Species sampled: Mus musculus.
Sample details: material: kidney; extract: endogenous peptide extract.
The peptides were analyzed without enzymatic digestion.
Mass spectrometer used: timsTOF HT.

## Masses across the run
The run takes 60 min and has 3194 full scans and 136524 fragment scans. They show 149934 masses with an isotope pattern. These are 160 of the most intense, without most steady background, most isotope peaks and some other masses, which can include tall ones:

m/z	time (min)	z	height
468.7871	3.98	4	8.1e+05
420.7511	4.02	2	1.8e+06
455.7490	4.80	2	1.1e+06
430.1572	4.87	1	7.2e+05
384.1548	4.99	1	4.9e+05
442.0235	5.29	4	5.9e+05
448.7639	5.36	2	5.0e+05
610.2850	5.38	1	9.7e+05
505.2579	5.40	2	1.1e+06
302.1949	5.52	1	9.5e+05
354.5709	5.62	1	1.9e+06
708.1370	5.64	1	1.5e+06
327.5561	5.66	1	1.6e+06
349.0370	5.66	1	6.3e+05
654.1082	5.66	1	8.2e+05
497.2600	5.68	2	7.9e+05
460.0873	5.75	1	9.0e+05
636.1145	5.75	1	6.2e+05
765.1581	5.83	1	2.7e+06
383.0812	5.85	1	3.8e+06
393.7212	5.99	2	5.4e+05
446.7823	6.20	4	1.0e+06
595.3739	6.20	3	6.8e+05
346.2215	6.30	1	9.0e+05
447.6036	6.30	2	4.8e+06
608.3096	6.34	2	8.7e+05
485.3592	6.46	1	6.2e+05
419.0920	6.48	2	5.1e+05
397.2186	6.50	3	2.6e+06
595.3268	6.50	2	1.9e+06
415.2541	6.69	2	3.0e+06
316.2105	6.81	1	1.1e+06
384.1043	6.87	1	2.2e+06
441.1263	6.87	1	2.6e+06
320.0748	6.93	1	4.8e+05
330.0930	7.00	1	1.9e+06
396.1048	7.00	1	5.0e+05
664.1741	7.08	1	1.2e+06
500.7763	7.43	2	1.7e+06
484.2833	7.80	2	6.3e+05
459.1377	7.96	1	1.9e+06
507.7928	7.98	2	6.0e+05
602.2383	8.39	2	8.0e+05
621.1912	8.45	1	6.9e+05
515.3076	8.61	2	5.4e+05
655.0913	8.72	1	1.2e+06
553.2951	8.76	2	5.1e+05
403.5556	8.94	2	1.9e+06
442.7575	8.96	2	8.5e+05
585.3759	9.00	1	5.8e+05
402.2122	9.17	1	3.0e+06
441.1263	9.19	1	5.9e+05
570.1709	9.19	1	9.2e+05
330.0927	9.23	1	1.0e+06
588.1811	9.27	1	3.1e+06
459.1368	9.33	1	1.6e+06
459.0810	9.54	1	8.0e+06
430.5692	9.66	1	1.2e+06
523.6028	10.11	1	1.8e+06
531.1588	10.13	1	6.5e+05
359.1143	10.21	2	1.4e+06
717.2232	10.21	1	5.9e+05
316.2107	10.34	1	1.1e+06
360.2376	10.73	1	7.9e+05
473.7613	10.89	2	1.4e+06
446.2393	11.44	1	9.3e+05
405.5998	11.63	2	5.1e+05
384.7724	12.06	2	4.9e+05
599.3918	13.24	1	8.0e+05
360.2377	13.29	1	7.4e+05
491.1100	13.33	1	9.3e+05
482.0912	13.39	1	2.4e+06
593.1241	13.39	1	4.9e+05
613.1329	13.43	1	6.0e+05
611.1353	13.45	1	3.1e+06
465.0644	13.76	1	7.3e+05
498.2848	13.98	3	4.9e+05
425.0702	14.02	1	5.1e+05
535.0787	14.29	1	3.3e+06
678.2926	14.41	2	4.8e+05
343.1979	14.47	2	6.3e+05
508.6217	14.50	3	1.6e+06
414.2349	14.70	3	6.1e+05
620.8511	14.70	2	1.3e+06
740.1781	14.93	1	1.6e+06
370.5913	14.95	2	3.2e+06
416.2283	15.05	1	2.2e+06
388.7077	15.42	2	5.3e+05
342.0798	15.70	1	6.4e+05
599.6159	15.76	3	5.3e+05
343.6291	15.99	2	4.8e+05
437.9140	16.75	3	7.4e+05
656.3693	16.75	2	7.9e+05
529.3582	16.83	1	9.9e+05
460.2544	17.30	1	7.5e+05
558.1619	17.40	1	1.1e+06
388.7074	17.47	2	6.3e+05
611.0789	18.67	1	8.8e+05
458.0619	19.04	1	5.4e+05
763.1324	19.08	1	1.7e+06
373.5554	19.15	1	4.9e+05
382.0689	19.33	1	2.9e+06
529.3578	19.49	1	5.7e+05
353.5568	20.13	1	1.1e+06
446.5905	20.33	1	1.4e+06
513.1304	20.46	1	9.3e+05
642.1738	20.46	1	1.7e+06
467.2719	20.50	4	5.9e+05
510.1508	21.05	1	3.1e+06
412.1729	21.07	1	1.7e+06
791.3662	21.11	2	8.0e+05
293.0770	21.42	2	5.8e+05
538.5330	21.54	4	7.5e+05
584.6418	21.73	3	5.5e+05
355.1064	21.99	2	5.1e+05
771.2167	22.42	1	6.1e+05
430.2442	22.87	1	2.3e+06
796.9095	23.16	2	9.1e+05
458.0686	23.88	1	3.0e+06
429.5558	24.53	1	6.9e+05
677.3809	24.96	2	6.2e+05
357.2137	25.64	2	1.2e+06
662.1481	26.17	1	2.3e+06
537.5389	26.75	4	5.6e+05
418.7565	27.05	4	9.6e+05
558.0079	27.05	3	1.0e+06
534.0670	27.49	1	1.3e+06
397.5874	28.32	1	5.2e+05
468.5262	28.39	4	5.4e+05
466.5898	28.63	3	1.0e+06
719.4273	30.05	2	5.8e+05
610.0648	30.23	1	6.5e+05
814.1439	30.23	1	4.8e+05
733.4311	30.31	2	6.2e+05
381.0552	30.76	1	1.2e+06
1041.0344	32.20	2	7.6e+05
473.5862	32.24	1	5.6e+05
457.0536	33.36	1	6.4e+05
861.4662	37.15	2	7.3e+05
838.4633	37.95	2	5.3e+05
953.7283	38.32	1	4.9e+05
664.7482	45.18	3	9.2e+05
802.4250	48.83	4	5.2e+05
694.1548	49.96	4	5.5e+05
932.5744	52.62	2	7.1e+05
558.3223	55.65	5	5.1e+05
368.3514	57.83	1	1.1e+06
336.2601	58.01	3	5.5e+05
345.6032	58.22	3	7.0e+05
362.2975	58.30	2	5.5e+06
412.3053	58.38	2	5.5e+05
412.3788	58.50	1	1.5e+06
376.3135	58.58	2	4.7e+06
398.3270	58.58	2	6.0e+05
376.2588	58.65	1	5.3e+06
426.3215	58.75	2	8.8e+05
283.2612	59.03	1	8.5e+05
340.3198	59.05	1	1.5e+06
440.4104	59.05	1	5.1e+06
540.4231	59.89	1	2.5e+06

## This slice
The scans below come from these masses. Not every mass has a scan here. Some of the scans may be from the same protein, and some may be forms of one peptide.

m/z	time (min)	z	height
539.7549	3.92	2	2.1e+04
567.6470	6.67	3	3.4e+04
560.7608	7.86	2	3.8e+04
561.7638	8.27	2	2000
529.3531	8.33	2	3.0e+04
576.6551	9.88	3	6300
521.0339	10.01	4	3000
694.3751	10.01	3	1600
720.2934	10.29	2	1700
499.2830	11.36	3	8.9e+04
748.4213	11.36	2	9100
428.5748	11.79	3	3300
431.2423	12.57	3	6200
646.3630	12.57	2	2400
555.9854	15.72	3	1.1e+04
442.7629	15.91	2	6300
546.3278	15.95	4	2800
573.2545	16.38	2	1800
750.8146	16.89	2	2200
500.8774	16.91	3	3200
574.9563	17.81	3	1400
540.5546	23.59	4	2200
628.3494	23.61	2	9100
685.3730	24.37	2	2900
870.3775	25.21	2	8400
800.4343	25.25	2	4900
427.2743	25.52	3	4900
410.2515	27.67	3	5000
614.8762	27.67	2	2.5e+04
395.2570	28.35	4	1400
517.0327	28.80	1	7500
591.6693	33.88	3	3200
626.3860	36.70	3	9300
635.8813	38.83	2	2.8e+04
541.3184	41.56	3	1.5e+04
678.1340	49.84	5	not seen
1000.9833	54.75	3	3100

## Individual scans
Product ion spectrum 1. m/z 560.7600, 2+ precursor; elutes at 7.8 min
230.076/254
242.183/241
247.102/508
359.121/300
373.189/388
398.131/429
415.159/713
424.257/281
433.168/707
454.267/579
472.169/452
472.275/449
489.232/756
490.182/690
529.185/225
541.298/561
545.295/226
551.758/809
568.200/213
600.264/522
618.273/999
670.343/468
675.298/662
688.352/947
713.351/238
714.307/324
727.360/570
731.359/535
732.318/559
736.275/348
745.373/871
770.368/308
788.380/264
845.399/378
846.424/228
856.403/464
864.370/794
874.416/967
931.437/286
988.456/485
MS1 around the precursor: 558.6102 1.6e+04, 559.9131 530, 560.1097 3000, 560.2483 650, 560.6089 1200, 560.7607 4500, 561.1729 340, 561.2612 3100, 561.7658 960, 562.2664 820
Leading candidate: [+42.0106]-TLKSSEGEGGN (prob. 0.99)
Explained peaks: 247.102: y3 | 433.168: y5 | 736.275: y8 | 864.370: y9 | 489.232: y10++ | 472.275: b4 | 688.352: b6 | 745.373: b7 | 373.189: b7++ | 874.416: b8 | 931.437: b9 | 988.456: b10 | 230.076: y3-NH3 | 359.121: y4-NH3 | 415.159: y5-H2O | 454.267: b4-H2O | 541.298: b5-H2O | 670.343: b6-H2O | 727.360: b7-H2O | 856.403: b8-H2O | 846.424: a8 | 551.758: parent-H2O++

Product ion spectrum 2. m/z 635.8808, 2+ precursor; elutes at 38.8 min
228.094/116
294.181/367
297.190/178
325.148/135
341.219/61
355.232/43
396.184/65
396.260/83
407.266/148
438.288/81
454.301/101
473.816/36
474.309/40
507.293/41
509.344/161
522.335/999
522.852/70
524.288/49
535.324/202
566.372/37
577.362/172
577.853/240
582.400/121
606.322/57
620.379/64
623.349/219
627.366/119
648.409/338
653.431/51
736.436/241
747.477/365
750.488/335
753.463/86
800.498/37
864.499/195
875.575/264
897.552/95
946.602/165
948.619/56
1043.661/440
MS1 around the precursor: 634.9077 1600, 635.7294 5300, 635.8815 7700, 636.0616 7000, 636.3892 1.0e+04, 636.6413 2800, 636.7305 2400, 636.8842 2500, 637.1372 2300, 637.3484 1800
Leading candidate: [+42.0106]-GQPAKVLQLFK (prob. 0.99)
Explained peaks: 294.181: y2 | 407.266: y3 | 535.324: y4 | 648.409: y5 | 747.477: y6 | 875.575: y7 | 438.288: y7++ | 946.602: y8 | 473.816: y8++ | 1043.661: y9 | 522.335: y9++ | 228.094: b2 | 325.148: b3 | 396.184: b4 | 524.288: b5 | 623.349: b6 | 736.436: b7 | 864.499: b8 | 577.853: y10-NH3++ | 606.322: b6-NH3 | 627.366: parent-NH3++ | 341.219: VLQ internal | 355.232: LQL internal | 396.260: PAKV internal | 454.301: VLQL internal | 509.344: PAKVL internal

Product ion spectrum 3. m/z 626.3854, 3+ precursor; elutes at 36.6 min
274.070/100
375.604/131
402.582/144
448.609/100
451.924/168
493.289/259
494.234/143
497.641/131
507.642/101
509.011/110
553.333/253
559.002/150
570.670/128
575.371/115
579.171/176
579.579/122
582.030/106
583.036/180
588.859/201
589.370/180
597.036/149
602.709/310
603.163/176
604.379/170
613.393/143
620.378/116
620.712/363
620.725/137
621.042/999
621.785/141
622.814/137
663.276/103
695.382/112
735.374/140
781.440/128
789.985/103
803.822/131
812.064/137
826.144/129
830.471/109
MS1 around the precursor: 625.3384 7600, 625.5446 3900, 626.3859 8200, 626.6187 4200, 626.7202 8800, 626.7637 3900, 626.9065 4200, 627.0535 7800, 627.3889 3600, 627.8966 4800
Leading candidate: [+42.0106]-AGLPRRIIKETQRLLA (prob. 0.60)
Explained peaks: 830.471: y7 | 588.859: b10++ | 620.378: parent-H2O+++ | 620.712: parent-NH3+++

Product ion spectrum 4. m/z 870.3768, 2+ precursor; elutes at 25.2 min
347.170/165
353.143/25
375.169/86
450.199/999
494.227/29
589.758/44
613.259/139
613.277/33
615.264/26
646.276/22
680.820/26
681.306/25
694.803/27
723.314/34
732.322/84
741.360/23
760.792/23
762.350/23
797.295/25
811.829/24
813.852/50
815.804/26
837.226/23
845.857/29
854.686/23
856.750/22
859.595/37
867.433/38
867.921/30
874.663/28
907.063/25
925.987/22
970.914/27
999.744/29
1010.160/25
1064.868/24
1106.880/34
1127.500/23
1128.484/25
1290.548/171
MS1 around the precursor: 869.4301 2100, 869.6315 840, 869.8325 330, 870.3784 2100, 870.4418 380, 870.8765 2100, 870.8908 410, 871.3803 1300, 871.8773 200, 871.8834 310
Leading candidate: [+42.0106]-AYPGHPGAGGGYYPGGYG (prob. 0.90)
Explained peaks: 353.143: y4 | 450.199: y5 | 613.259: y6 | 732.322: y16++ | 813.852: y17++ | 1127.500: b12 | 1290.548: b13 | 375.169: YPGG internal

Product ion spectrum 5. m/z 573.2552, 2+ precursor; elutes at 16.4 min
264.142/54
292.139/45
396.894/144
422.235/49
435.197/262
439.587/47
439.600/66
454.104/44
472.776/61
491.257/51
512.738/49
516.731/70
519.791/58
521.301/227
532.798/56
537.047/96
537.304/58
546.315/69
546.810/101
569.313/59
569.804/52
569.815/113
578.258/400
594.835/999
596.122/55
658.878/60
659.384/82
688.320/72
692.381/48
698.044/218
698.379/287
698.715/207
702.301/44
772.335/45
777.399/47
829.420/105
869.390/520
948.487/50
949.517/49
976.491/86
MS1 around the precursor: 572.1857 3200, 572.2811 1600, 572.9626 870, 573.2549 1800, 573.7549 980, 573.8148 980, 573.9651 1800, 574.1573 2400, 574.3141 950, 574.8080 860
Leading candidate: [+42.0106]-AYPGHPGAGGGY (prob. 0.90)
Explained peaks: 578.258: y7 | 772.335: y9 | 869.390: y10 | 435.197: y10++ | 516.731: y11++ | 292.139: PGH internal

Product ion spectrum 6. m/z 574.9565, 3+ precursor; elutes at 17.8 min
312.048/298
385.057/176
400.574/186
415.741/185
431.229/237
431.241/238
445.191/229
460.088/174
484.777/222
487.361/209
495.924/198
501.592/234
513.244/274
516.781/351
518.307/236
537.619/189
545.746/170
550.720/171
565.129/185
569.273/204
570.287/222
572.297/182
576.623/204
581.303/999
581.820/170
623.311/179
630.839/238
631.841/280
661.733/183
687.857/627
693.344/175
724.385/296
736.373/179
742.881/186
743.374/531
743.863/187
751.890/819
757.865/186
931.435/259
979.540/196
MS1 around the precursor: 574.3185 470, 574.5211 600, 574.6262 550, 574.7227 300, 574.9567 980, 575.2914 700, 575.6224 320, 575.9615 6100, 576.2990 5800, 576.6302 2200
Leading candidate: GYQNVEDEAETKKVL (prob. 0.90)
Explained peaks: 487.361: y4 | 516.781: y9++ | 581.303: y10++ | 630.839: y11++ | 687.857: y12++ | 751.890: y13++ | 501.592: y13+++ | 572.297: y10-H2O++ | 742.881: y13-H2O++ | 743.374: y13-NH3++ | 569.273: parent-NH3+++

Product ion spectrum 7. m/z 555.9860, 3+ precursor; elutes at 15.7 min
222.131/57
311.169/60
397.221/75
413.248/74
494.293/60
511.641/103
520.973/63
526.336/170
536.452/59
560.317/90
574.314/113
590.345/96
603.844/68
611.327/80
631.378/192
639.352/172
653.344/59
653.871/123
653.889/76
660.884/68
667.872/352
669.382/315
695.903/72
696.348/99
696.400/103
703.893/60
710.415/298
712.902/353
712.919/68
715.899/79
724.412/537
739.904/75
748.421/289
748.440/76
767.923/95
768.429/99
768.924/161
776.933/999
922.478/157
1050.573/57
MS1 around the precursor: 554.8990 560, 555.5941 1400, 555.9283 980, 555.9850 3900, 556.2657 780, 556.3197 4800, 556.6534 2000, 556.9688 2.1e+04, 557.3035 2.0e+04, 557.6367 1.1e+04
Leading candidate: IGASGVGRSHIKNGLLS (prob. 0.99)
Explained peaks: 631.378: y6 | 669.382: y13++ | 712.902: y14++ | 748.421: y15++ | 776.933: y16++ | 922.478: b10 | 639.352: b13++ | 667.872: b14++ | 724.412: b15++ | 703.893: y14-H2O++ | 739.904: y15-NH3++ | 767.923: y16-H2O++ | 311.169: b4-H2O | 715.899: b15-NH3++ | 768.429: y16-H2O++ isotope | 768.924: y16-H2O++ 2nd isotope

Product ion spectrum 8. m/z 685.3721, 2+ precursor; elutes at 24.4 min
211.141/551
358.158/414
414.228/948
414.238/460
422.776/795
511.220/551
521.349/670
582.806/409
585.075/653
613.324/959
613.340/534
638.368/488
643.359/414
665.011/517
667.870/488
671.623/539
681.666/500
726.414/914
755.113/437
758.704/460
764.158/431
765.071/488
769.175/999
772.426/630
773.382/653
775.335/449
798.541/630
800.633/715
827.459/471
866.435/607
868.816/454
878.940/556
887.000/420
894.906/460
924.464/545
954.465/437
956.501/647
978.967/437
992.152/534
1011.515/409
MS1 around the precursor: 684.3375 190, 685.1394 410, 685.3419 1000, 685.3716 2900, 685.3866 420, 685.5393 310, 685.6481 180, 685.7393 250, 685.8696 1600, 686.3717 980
Leading candidate: NAKVEALTEPLNA (prob. 0.90)
Explained peaks: 414.238: y4 | 613.324: b6 | 726.414: b7 | 827.459: b8 | 956.501: b9

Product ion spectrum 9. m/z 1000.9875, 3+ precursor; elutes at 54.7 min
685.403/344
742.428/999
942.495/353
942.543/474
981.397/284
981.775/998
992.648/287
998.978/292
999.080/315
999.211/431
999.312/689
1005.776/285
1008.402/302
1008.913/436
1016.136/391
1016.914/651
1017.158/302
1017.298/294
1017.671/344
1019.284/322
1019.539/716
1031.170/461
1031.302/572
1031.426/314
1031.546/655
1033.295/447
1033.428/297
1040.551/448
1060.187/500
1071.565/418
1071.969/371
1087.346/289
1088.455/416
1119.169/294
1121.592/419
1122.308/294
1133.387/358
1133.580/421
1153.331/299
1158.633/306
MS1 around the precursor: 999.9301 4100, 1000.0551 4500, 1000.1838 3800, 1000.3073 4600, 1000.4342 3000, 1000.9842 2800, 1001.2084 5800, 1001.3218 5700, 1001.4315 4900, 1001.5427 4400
Leading candidate: no peptide assigned

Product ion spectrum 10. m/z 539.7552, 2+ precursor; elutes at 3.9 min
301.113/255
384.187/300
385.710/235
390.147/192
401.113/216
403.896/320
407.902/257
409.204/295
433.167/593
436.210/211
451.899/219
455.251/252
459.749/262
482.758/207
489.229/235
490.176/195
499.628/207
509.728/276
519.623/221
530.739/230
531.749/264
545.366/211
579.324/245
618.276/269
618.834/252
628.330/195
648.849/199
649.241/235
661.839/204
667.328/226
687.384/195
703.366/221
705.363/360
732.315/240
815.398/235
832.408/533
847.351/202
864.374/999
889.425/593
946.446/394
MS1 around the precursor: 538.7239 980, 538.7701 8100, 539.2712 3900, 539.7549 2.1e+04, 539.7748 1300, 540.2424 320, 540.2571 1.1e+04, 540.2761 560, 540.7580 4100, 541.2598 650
Relative to scan 1, this peptide measures about 42.01 Da lighter. The peaks in common include that scan's y5, y9 and y10++. Moved by the same mass: that scan's b7 to 703.366, b8 to 832.408, b9 to 889.425, b10 to 946.446.
Leading candidate: TLKSSEGEGGN (prob. 0.99)
Explained peaks: 433.167: y5 | 649.241: y7 | 864.374: y9 | 489.229: y10++ | 703.366: b7 | 832.408: b8 | 889.425: b9 | 946.446: b10 | 628.330: b6-H2O | 436.210: b9-H2O++ | 301.113: GEGG internal

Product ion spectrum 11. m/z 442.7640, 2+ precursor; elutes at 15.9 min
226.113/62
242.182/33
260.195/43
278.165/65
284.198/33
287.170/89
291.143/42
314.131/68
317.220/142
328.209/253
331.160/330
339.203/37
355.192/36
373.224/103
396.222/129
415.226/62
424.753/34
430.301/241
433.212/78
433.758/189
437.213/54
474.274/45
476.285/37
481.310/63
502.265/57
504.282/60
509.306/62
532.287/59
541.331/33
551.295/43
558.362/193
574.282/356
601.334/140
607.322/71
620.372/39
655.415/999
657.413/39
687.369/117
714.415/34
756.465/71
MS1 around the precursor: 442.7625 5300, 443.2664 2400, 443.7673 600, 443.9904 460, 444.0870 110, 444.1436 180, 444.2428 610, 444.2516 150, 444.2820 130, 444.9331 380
Leading candidate: QTPQLGLK (prob. 0.99)
Explained peaks: 260.195: y2 | 317.220: y3 | 430.301: y4 | 558.362: y5 | 655.415: y6 | 328.209: y6++ | 756.465: y7 | 541.331: y5-NH3 | 437.213: b4-H2O | 607.322: b6-H2O | 433.758: parent-H2O++ | 284.198: LGL internal | 339.203: PQL internal | 396.222: PQLG internal | 509.306: PQLGL internal

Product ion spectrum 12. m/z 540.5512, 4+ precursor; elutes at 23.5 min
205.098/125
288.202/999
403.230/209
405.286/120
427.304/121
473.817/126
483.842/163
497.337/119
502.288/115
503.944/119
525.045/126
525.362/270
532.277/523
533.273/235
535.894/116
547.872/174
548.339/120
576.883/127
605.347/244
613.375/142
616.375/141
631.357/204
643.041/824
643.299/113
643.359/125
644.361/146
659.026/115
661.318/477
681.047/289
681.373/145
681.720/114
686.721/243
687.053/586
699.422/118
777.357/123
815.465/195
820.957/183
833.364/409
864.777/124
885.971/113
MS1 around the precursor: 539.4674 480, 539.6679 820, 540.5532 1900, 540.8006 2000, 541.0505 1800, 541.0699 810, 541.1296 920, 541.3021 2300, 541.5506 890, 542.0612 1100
Leading candidate: TMLLRIKKTIQGDEEDLR (prob. 0.90)
Explained peaks: 288.202: y2 | 403.230: y3 | 532.277: y4 | 661.318: y5 | 833.364: y7 | 605.347: y15+++ | 643.041: y16+++ | 686.721: y17+++ | 643.299: y5-H2O | 205.098: a2 | 687.053: y17+++ isotope

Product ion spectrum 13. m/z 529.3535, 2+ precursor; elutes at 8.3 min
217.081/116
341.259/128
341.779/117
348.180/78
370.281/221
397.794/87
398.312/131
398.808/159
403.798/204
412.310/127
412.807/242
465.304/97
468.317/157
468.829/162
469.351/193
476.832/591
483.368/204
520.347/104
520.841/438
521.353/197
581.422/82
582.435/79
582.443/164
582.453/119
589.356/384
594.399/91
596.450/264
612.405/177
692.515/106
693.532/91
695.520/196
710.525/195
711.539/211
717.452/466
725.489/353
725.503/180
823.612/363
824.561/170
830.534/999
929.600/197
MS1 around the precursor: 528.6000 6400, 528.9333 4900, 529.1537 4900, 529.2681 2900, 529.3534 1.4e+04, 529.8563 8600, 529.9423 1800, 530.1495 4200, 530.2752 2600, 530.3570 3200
Leading candidate: KVIKKILES (prob. 0.99)
Explained peaks: 348.180: y3 | 589.356: y5 | 717.452: y6 | 830.534: y7 | 929.600: y8 | 465.304: y8++ | 341.259: b3 | 469.351: b4 | 710.525: b6 | 823.612: b7 | 412.310: b7++ | 476.832: b8++ | 217.081: y2-H2O | 692.515: b6-H2O | 403.798: b7-NH3++ | 468.317: b8-NH3++ | 520.347: parent-H2O++ | 520.841: parent-NH3++ | 370.281: IKK internal | 483.368: IKKI internal

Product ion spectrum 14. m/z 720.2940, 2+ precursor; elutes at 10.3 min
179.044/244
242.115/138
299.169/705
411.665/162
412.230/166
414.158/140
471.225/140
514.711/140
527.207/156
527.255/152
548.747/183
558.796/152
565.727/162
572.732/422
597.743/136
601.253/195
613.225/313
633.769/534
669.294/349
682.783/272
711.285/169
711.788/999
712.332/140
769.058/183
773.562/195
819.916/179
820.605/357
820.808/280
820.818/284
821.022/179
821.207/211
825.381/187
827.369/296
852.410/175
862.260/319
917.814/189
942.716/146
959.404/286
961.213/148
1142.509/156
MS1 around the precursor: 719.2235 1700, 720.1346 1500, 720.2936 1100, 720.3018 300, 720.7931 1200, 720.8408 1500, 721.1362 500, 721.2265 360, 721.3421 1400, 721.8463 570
Leading candidate: [+42.0106]-MNGHMSNRSSGYG (prob. 0.90)
Explained peaks: 827.369: y8 | 633.769: y12++ | 613.225: b5 | 572.732: b10++ | 601.253: b11++ | 682.783: b12++ | 711.285: parent-H2O++ | 711.788: parent-NH3++

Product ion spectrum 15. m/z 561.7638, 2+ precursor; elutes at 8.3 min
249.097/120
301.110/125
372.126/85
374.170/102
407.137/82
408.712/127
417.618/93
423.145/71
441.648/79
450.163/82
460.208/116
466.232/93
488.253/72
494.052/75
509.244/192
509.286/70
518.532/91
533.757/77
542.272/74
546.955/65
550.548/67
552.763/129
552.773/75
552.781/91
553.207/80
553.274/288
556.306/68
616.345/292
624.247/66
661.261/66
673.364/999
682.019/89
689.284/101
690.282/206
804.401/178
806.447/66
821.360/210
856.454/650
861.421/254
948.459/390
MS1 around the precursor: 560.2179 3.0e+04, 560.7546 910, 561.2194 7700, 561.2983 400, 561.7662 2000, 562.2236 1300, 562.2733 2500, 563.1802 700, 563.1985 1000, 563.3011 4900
Leading candidate: SSSGMGGRTPVS (prob. 0.99)
Explained peaks: 616.345: y6 | 673.364: y7 | 804.401: y8 | 861.421: y9 | 948.459: y10 | 450.163: b5 | 821.360: b9 | 509.244: b11++ | 301.110: b4-H2O | 552.763: parent-H2O++

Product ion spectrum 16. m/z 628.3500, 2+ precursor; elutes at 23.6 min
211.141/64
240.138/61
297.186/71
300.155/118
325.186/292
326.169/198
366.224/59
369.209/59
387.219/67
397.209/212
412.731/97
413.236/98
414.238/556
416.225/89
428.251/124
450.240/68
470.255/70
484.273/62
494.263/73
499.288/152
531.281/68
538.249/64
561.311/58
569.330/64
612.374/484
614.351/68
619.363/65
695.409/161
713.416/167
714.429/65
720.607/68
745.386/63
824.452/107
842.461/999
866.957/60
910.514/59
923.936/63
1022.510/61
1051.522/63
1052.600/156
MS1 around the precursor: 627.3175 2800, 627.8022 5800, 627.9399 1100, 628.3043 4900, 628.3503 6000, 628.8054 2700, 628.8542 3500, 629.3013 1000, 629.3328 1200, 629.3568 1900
Against scan 8, this peptide measures about 114.04 Da lighter. Shared peaks include scan 8's y4. Shifted by that mass: that scan's b6 to 499.288 (b5 here), b7 to 612.374 (b6 here), b8 to 713.416 (b7 here), b9 to 842.461 (b8 here).
Leading candidate: AKVEALTEPLNA (prob. 0.98)
Explained peaks: 414.238: y4 | 428.251: b4 | 499.288: b5 | 612.374: b6 | 713.416: b7 | 842.461: b8 | 470.255: b9++ | 1052.600: b10 | 300.155: y3-NH3 | 397.209: y4-NH3 | 695.409: b7-H2O | 824.452: b8-H2O | 412.731: b8-H2O++ | 325.186: PLN internal | 413.236: b8-H2O++ isotope

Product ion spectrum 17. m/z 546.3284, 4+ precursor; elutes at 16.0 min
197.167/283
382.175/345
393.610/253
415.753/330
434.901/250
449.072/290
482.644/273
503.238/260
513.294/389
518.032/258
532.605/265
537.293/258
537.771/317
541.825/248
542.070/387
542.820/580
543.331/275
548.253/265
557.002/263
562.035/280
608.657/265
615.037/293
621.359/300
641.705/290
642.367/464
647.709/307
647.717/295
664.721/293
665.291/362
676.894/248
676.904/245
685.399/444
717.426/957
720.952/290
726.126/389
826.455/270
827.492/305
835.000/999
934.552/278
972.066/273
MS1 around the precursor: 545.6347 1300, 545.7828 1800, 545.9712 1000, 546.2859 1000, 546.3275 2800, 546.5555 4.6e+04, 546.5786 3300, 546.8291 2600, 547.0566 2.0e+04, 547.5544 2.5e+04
Leading candidate: KIGNTPMVRINKISKNAGLK (prob. 0.90)
Explained peaks: 717.426: y7 | 415.753: y8++ | 720.952: y13++ | 835.000: y15++ | 557.002: y15+++ | 647.709: y18+++ | 685.399: y19+++ | 676.894: b12++ | 641.705: b18+++ | 541.825: parent-H2O++++ | 542.070: parent-NH3++++

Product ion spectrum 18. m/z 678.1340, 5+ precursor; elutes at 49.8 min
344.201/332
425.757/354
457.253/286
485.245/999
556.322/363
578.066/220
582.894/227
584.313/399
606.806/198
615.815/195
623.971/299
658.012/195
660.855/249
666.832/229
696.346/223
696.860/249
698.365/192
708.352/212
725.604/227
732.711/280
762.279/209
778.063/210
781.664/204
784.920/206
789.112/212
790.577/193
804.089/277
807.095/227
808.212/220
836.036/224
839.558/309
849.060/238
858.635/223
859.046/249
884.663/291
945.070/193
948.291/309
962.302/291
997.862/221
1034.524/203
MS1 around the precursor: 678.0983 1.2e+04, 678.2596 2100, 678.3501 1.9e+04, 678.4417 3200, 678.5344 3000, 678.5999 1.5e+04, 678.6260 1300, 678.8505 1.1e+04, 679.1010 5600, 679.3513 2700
Leading candidate: none found

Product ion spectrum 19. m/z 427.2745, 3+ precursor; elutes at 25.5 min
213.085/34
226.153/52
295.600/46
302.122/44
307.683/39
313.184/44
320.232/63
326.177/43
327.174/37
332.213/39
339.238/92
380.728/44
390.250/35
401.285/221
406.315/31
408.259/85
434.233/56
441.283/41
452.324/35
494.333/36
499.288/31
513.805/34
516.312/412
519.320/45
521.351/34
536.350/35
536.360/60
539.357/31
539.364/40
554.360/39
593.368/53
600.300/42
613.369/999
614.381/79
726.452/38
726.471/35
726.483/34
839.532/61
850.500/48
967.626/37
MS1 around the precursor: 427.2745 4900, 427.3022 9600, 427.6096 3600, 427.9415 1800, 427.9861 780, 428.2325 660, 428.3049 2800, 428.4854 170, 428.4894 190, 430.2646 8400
Leading candidate: KSPKILPDILR (prob. 0.99)
Explained peaks: 401.285: y3 | 516.312: y4 | 613.369: y5 | 726.452: y6 | 839.532: y7 | 967.626: y8 | 313.184: b3 | 441.283: b4 | 554.360: b5 | 499.288: y4-NH3 | 536.360: b5-H2O | 213.085: PD internal | 226.153: PK internal | 339.238: PKI internal | 452.324: PKIL internal

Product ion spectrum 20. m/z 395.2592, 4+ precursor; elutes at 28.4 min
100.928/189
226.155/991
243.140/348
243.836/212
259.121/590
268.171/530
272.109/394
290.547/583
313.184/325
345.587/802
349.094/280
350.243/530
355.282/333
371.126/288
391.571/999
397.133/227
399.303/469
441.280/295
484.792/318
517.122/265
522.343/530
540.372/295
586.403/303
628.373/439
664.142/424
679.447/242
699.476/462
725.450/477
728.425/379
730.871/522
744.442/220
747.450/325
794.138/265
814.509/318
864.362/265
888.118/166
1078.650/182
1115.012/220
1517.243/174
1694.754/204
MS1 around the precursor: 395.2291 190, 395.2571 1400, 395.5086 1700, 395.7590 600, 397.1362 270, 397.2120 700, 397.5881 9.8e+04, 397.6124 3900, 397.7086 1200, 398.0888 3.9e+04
Relative to scan 19, this peptide measures about 298.21 Da heavier. The peaks in common include that scan's b3 and b4. Moved by the same mass: that scan's y3 to 699.476 (y6 here), y4 to 814.509 (y7 here).
Leading candidate: KSPKILPDILRKIG (prob. 0.90)
Explained peaks: 586.403: y5 | 699.476: y6 | 350.243: y6++ | 814.509: y7 | 725.450: y13++ | 313.184: b3 | 441.280: b4

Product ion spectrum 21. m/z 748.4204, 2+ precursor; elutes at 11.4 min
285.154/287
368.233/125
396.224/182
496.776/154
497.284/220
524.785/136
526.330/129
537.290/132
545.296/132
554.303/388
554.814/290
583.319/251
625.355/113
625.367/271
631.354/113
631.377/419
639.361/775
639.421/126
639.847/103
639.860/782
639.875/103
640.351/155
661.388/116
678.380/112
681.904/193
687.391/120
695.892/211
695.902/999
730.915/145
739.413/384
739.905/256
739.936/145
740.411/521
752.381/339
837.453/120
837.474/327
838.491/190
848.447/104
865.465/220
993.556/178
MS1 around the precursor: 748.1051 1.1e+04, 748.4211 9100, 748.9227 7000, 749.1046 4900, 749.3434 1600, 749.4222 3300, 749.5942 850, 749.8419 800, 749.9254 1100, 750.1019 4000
Compared with scan 7, this peptide measures about 170.11 Da lighter. Shared peaks include scan 7's y6. Shifted by that mass, divided by the ion's charge: scan 7's b10 to 752.381 (b8 here), b13++ to 554.303 (b11++ here), b15++ to 639.361 (b13++ here).
Leading candidate: ASGVGRSHIKNGLLS (prob. 0.90)
Explained peaks: 631.377: y6 | 752.381: b8 | 865.465: b9 | 993.556: b10 | 497.284: b10++ | 554.303: b11++ | 639.361: b13++ | 695.902: b14++ | 848.447: b9-NH3 | 545.296: b11-H2O++ | 687.391: b14-NH3++ | 837.474: a9 | 739.413: parent-H2O++ | 739.905: parent-NH3++ | 285.154: NGL internal | 639.860: b13++ isotope

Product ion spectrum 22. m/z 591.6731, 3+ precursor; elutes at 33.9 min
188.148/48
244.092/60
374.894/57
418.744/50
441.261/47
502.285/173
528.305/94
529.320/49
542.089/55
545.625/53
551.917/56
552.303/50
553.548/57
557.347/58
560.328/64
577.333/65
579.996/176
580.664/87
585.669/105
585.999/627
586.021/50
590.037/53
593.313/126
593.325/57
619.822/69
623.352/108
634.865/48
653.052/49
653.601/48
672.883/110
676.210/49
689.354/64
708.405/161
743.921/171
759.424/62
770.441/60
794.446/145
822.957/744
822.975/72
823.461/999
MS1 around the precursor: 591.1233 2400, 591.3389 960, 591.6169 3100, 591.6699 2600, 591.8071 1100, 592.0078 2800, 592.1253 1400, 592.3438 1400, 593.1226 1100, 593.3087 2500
Leading candidate: KGTAAVLEYLRDRIPA (prob. 0.90)
Explained peaks: 502.285: y8++ | 623.352: y10++ | 672.883: y11++ | 708.405: y12++ | 743.921: y13++ | 794.446: y14++ | 822.957: y15++ | 770.441: b8 | 585.669: parent-H2O+++ | 585.999: parent-NH3+++ | 823.461: y15++ isotope

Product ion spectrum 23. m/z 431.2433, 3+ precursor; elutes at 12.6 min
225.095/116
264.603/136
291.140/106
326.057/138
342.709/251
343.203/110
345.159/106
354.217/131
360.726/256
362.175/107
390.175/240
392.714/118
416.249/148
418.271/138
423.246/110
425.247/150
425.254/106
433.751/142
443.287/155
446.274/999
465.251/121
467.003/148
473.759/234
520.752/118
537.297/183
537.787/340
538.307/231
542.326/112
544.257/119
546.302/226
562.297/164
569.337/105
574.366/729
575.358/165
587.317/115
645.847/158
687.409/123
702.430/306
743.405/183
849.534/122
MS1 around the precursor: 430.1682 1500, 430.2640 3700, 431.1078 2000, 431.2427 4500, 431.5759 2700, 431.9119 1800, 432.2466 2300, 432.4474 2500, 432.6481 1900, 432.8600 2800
Leading candidate: SIQNFQKGTLR (prob. 0.99)
Explained peaks: 446.274: y4 | 574.366: y5 | 702.430: y6 | 425.254: y7++ | 546.302: y9++ | 342.709: y6-H2O++ | 343.203: y6-NH3++ | 416.249: y7-H2O++ | 473.759: y8-NH3++ | 537.297: y9-H2O++ | 537.787: y9-NH3++ | 425.247: parent-H2O+++

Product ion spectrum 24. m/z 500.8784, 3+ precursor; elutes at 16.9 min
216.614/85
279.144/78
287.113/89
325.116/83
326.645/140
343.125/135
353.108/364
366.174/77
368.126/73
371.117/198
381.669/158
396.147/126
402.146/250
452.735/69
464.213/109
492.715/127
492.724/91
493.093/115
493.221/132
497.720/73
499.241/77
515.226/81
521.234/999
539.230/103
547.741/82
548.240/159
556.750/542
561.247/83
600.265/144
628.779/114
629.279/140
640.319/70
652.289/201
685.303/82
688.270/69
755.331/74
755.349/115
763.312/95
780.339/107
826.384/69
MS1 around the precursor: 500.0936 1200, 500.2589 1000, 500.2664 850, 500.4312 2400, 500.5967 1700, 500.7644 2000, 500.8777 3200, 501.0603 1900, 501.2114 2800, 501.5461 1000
Leading candidate: EDGSAGGFQHLDMH (prob. 0.99)
Explained peaks: 287.113: y2 | 402.146: y3 | 515.226: y4 | 652.289: y5 | 326.645: y5++ | 780.339: y6 | 464.213: y7++ | 492.724: y8++ | 521.234: y9++ | 556.750: y10++ | 600.265: y11++ | 628.779: y12++ | 763.312: y6-NH3 | 381.669: y6-H2O++ | 547.741: y10-H2O++ | 548.240: y10-NH3++ | 371.117: b4-H2O | 629.279: y12++ isotope

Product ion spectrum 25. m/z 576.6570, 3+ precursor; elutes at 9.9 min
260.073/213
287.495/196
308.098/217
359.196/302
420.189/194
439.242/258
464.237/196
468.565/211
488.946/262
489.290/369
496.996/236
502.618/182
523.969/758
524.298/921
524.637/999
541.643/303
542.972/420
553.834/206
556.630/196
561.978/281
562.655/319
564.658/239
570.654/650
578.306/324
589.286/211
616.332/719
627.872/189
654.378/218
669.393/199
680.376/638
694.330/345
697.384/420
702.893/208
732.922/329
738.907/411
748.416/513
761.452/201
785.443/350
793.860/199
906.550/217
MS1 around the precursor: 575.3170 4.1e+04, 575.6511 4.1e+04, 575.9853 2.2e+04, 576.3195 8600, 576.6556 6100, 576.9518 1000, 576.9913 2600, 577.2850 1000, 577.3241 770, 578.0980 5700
Leading candidate: TGPIKPQAIKTEETKS (prob. 0.90)
Explained peaks: 464.237: y4 | 694.330: y6 | 616.332: y11++ | 680.376: y12++ | 785.443: y14++ | 523.969: y14+++ | 542.972: y15+++ | 906.550: b9 | 697.384: b13++ | 738.907: b14-H2O++ | 570.654: parent-H2O+++ | 359.196: KTE internal | 524.298: y14+++ isotope | 524.637: y14+++ 2nd isotope

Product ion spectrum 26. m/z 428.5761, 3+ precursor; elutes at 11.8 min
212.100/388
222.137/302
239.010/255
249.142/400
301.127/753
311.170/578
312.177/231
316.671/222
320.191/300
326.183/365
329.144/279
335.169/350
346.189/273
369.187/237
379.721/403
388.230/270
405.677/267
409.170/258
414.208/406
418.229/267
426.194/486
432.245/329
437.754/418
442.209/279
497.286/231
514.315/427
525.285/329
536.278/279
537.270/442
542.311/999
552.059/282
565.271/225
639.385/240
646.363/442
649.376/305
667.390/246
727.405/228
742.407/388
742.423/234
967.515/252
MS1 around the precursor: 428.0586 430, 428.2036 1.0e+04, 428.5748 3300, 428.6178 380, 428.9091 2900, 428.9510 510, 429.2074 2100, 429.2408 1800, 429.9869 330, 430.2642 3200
Leading candidate: KIYHPNVDKLG (prob. 0.90)
Explained peaks: 432.245: y4 | 742.407: y7 | 542.311: b4 | 967.515: b8 | 388.230: b3-NH3 | 525.285: b4-NH3 | 418.229: b7-NH3++ | 514.315: a4 | 311.170: PNV internal | 329.144: NVD internal

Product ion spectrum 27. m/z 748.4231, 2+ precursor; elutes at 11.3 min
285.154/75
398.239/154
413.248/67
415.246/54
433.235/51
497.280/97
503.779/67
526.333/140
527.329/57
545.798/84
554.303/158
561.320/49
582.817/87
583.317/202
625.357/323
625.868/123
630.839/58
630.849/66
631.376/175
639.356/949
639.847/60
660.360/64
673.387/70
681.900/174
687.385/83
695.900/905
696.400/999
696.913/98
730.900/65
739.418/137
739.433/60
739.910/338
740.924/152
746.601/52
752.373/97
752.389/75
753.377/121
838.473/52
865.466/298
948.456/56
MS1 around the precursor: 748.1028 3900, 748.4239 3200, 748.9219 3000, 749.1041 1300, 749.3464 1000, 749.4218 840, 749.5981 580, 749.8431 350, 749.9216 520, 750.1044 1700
The same precursor as scan 21 and at about the same time. The peaks in common include scan 21's b8, b9, b10++, b11++, b13++, b14++ and y6.
Leading candidate: ASGVGRSHIKNGLLS (prob. 0.99)
Explained peaks: 631.376: y6 | 752.373: b8 | 865.466: b9 | 433.235: b9++ | 497.280: b10++ | 554.303: b11++ | 582.817: b12++ | 639.356: b13++ | 695.900: b14++ | 545.798: b11-NH3++ | 630.849: b13-NH3++ | 687.385: b14-NH3++ | 739.418: parent-H2O++ | 739.910: parent-NH3++ | 285.154: NGL internal | 398.239: NGLL internal | 413.248: IKNG internal | 696.400: b14++ isotope

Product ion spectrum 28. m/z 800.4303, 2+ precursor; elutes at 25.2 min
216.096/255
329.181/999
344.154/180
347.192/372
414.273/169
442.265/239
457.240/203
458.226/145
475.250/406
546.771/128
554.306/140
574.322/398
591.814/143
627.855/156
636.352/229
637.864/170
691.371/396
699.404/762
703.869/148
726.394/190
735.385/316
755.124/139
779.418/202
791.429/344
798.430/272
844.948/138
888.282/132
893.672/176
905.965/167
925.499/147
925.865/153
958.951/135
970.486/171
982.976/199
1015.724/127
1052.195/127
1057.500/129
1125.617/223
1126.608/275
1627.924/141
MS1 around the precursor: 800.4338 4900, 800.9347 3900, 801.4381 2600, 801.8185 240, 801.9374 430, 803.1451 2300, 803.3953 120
Leading candidate: SQILKEPETVGAQSI (prob. 0.99)
Explained peaks: 347.192: y3 | 475.250: y5 | 574.322: y6 | 636.352: y12++ | 216.096: b2 | 329.181: b3 | 442.265: b4 | 699.404: b6 | 925.499: b8 | 1125.617: b10 | 591.814: b11++ | 691.371: b13++ | 457.240: y5-H2O | 458.226: y5-NH3 | 779.418: b7-NH3 | 554.306: b10-H2O++ | 414.273: a4 | 791.429: parent-H2O++ | 344.154: GAQS internal

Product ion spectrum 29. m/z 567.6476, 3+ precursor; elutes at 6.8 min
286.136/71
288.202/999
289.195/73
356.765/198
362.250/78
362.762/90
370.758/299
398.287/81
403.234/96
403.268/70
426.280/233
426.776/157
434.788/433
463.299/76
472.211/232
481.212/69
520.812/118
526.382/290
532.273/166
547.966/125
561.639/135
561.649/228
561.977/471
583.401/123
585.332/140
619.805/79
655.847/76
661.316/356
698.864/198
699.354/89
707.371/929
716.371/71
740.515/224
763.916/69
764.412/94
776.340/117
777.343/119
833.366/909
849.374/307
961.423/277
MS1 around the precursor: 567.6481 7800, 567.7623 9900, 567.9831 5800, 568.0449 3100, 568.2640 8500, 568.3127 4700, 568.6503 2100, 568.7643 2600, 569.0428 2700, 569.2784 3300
Compared with scan 12, this peptide measures about 458.25 Da lighter. The peaks in common include scan 12's y2, y3, y4, y5 and y7.
Leading candidate: RIKKTIQGDEEDLR (prob. 0.99)
Explained peaks: 288.202: y2 | 403.234: y3 | 532.273: y4 | 661.316: y5 | 776.340: y6 | 833.366: y7 | 961.423: y8 | 481.212: y8++ | 716.371: y12++ | 398.287: b3 | 526.382: b4 | 740.515: b6 | 370.758: b6++ | 434.788: b7++ | 463.299: b8++ | 520.812: b9++ | 585.332: b10++ | 707.371: b12++ | 763.916: b13++ | 472.211: y8-H2O++ | 764.412: y13-NH3++ | 362.250: b6-NH3++ | 426.280: b7-NH3++ | 698.864: b12-NH3++ | 561.649: parent-H2O+++ | 561.977: parent-NH3+++

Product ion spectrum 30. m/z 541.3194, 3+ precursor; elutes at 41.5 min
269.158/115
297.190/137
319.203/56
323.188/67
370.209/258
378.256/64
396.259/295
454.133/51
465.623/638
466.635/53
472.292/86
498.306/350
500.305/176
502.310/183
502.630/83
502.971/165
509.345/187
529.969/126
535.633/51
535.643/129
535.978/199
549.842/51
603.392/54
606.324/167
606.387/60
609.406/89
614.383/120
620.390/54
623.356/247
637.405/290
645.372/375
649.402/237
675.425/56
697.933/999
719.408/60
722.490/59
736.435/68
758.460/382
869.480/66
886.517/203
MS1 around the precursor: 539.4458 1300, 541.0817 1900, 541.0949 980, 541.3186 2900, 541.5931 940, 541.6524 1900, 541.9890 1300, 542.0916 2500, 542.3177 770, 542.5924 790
Relative to scan 2, this peptide measures about 351.19 Da heavier. Shared peaks include scan 2's b6 and b7. Shifted by that mass, divided by the ion's charge: scan 2's y2 to 645.372 (y5 here), y3 to 758.460 (y6 here), y4 to 886.517 (y7 here), y8++ to 649.402 (y11++ here), y9++ to 697.933 (y12++ here).
Leading candidate: [+42.0106]-GQPAKVLQLFKTLH (prob. 0.99)
Explained peaks: 269.158: y2 | 370.209: y3 | 498.306: y4 | 645.372: y5 | 323.188: y5++ | 758.460: y6 | 886.517: y7 | 500.305: y8++ | 549.842: y9++ | 649.402: y11++ | 697.933: y12++ | 465.623: y12+++ | 623.356: b6 | 736.435: b7 | 869.480: y7-NH3 | 606.324: b6-NH3 | 719.408: b7-NH3 | 535.643: parent-NH3+++ | 297.190: PAK internal | 396.259: PAKV internal | 509.345: PAKVL internal | 637.405: PAKVLQ internal | 535.978: parent-NH3+++ isotope

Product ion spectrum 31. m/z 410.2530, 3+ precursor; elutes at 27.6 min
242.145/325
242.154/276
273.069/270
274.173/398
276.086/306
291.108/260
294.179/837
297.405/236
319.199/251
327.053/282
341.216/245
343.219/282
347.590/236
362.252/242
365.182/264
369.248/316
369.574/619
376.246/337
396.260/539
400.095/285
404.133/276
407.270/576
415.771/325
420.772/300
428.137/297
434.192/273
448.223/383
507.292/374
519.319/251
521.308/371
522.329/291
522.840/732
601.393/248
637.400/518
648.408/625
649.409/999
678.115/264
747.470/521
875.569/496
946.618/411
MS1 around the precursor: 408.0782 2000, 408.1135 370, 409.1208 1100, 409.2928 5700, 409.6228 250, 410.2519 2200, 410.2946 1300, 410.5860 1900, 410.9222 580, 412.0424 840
Compared with scan 2, this peptide measures about 42.01 Da lighter. Recurring here: scan 2's y2, y3, y5, y6, y7, y8 and y9++.
Leading candidate: GQPAKVLQLFK (prob. 0.99)
Explained peaks: 294.179: y2 | 407.270: y3 | 648.408: y5 | 747.470: y6 | 875.569: y7 | 946.618: y8 | 522.329: y9++ | 341.216: VLQ internal | 396.260: PAKV internal | 637.400: PAKVLQ internal

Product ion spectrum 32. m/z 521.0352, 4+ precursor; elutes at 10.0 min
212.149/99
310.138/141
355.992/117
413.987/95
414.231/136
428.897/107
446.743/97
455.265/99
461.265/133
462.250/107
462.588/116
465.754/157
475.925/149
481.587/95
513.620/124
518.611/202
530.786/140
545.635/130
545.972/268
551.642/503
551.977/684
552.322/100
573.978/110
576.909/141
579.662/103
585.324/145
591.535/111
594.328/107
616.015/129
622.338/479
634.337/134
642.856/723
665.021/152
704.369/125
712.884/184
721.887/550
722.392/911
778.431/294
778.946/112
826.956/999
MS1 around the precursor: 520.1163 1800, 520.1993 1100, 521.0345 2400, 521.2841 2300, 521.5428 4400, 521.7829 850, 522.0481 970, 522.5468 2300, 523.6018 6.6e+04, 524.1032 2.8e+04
Leading candidate: AQQTPLGTPKENRTSTPVR (prob. 0.90)
Explained peaks: 465.754: y8++ | 594.328: y10++ | 642.856: y11++ | 462.588: y12+++ | 721.887: y13++ | 778.431: y14++ | 826.956: y15++ | 551.642: y15+++ | 585.324: y16+++ | 455.265: y4-NH3 | 634.337: y11-NH3++ | 712.884: y13-H2O++ | 551.977: y15+++ isotope | 722.392: y13++ isotope

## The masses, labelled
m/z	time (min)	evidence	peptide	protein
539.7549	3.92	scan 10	TLKSSEGEGGN	Mpp1
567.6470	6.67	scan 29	RIKKTIQGDEEDLR	Napa
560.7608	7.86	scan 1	[+42.0106]-TLKSSEGEGGN	Mpp1
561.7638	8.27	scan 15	SSSGMGGRTPVS	Rbmxl1
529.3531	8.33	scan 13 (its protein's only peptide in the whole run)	KVIKKILES	Pf4 (rests on one peptide)
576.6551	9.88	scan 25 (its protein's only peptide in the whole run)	TGPIKPQAIKTEETKS	Prrc2c (rests on one peptide)
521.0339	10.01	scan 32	AQQTPLGTPKENRTSTPVR	Palm
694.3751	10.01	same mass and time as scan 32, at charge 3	AQQTPLGTPKENRTSTPVR	Palm
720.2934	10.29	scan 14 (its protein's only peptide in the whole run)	[+42.0106]-MNGHMSNRSSGYG	Eps8 (rests on one peptide)
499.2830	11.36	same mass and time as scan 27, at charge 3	ASGVGRSHIKNGLLS	Mpp1
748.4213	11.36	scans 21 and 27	ASGVGRSHIKNGLLS	Mpp1
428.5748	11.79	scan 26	KIYHPNVDKLG	Ube2n
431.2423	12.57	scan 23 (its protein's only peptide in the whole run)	SIQNFQKGTLR	Pxk (rests on one peptide)
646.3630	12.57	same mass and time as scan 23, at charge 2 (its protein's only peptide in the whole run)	SIQNFQKGTLR	Pxk (rests on one peptide)
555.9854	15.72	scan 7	IGASGVGRSHIKNGLLS	Mpp1
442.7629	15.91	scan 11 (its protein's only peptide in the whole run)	QTPQLGLK	Eif4g2 (rests on one peptide)
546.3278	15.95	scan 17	KIGNTPMVRINKISKNAGLK	Cbs
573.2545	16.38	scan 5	[+42.0106]-AYPGHPGAGGGY	Sri
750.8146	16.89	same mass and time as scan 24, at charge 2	EDGSAGGFQHLDMH	Cbs
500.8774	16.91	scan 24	EDGSAGGFQHLDMH	Cbs
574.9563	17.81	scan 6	GYQNVEDEAETKKVL	Palm
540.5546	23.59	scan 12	TMLLRIKKTIQGDEEDLR	Napa
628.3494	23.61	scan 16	AKVEALTEPLNA	Cmtm6
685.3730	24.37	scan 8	NAKVEALTEPLNA	Cmtm6
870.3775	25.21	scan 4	[+42.0106]-AYPGHPGAGGGYYPGGYG	Sri
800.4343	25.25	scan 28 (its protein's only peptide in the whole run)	SQILKEPETVGAQSI	Pcm1 (rests on one peptide)
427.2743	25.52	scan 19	KSPKILPDILR	Cbs
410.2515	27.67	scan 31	GQPAKVLQLFK	Lyrm7
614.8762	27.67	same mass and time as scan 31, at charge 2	GQPAKVLQLFK	Lyrm7
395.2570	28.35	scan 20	KSPKILPDILRKIG	Cbs
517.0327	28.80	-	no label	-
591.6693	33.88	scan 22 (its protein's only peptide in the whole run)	KGTAAVLEYLRDRIPA	Lrrc40 (rests on one peptide)
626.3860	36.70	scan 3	[+42.0106]-AGLPRRIIKETQRLLA (uncertain)	Ube2n, if the peptide is right
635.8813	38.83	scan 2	[+42.0106]-GQPAKVLQLFK	Lyrm7
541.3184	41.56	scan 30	[+42.0106]-GQPAKVLQLFKTLH	Lyrm7
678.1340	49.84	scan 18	no label	-
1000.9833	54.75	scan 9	no label	-

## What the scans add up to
- Scans 1, 7, 10, 21 and 27: 3 peptides of 55 kDa erythrocyte membrane protein (Mpp1, P70290). These scans cover residues 2-12 and 288-304 of its 466 residues.
- Scans 2, 30 and 31: 2 peptides of Complex III assembly factor LYRM7 (Lyrm7, Q9DA03). These scans cover residues 2-15 of its 104 residues.
- Scans 4 and 5: 2 peptides of Sorcin (Sri, Q6P069). These scans cover residues 2-19 of its 198 residues.
- Scans 6 and 32: 2 peptides of Paralemmin-1 (Palm, Q9Z0P4). These scans cover residues 138-156 and 303-317 of its 383 residues.
- Scans 8 and 16: 2 peptides of CKLF-like MARVEL transmembrane domain-containing protein 6 (Cmtm6, Q9CZ69). These scans cover residues 171-183 of its 183 residues.
- Scans 12 and 29: 2 peptides of Alpha-soluble NSF attachment protein (Napa, Q9DB05). These scans cover residues 278-295 of its 295 residues.
- Scans 17, 19, 20 and 24: 4 peptides of Cystathionine beta-synthase (Cbs, Q91WT9). These scans cover residues 9-22 and 69-99 of its 561 residues.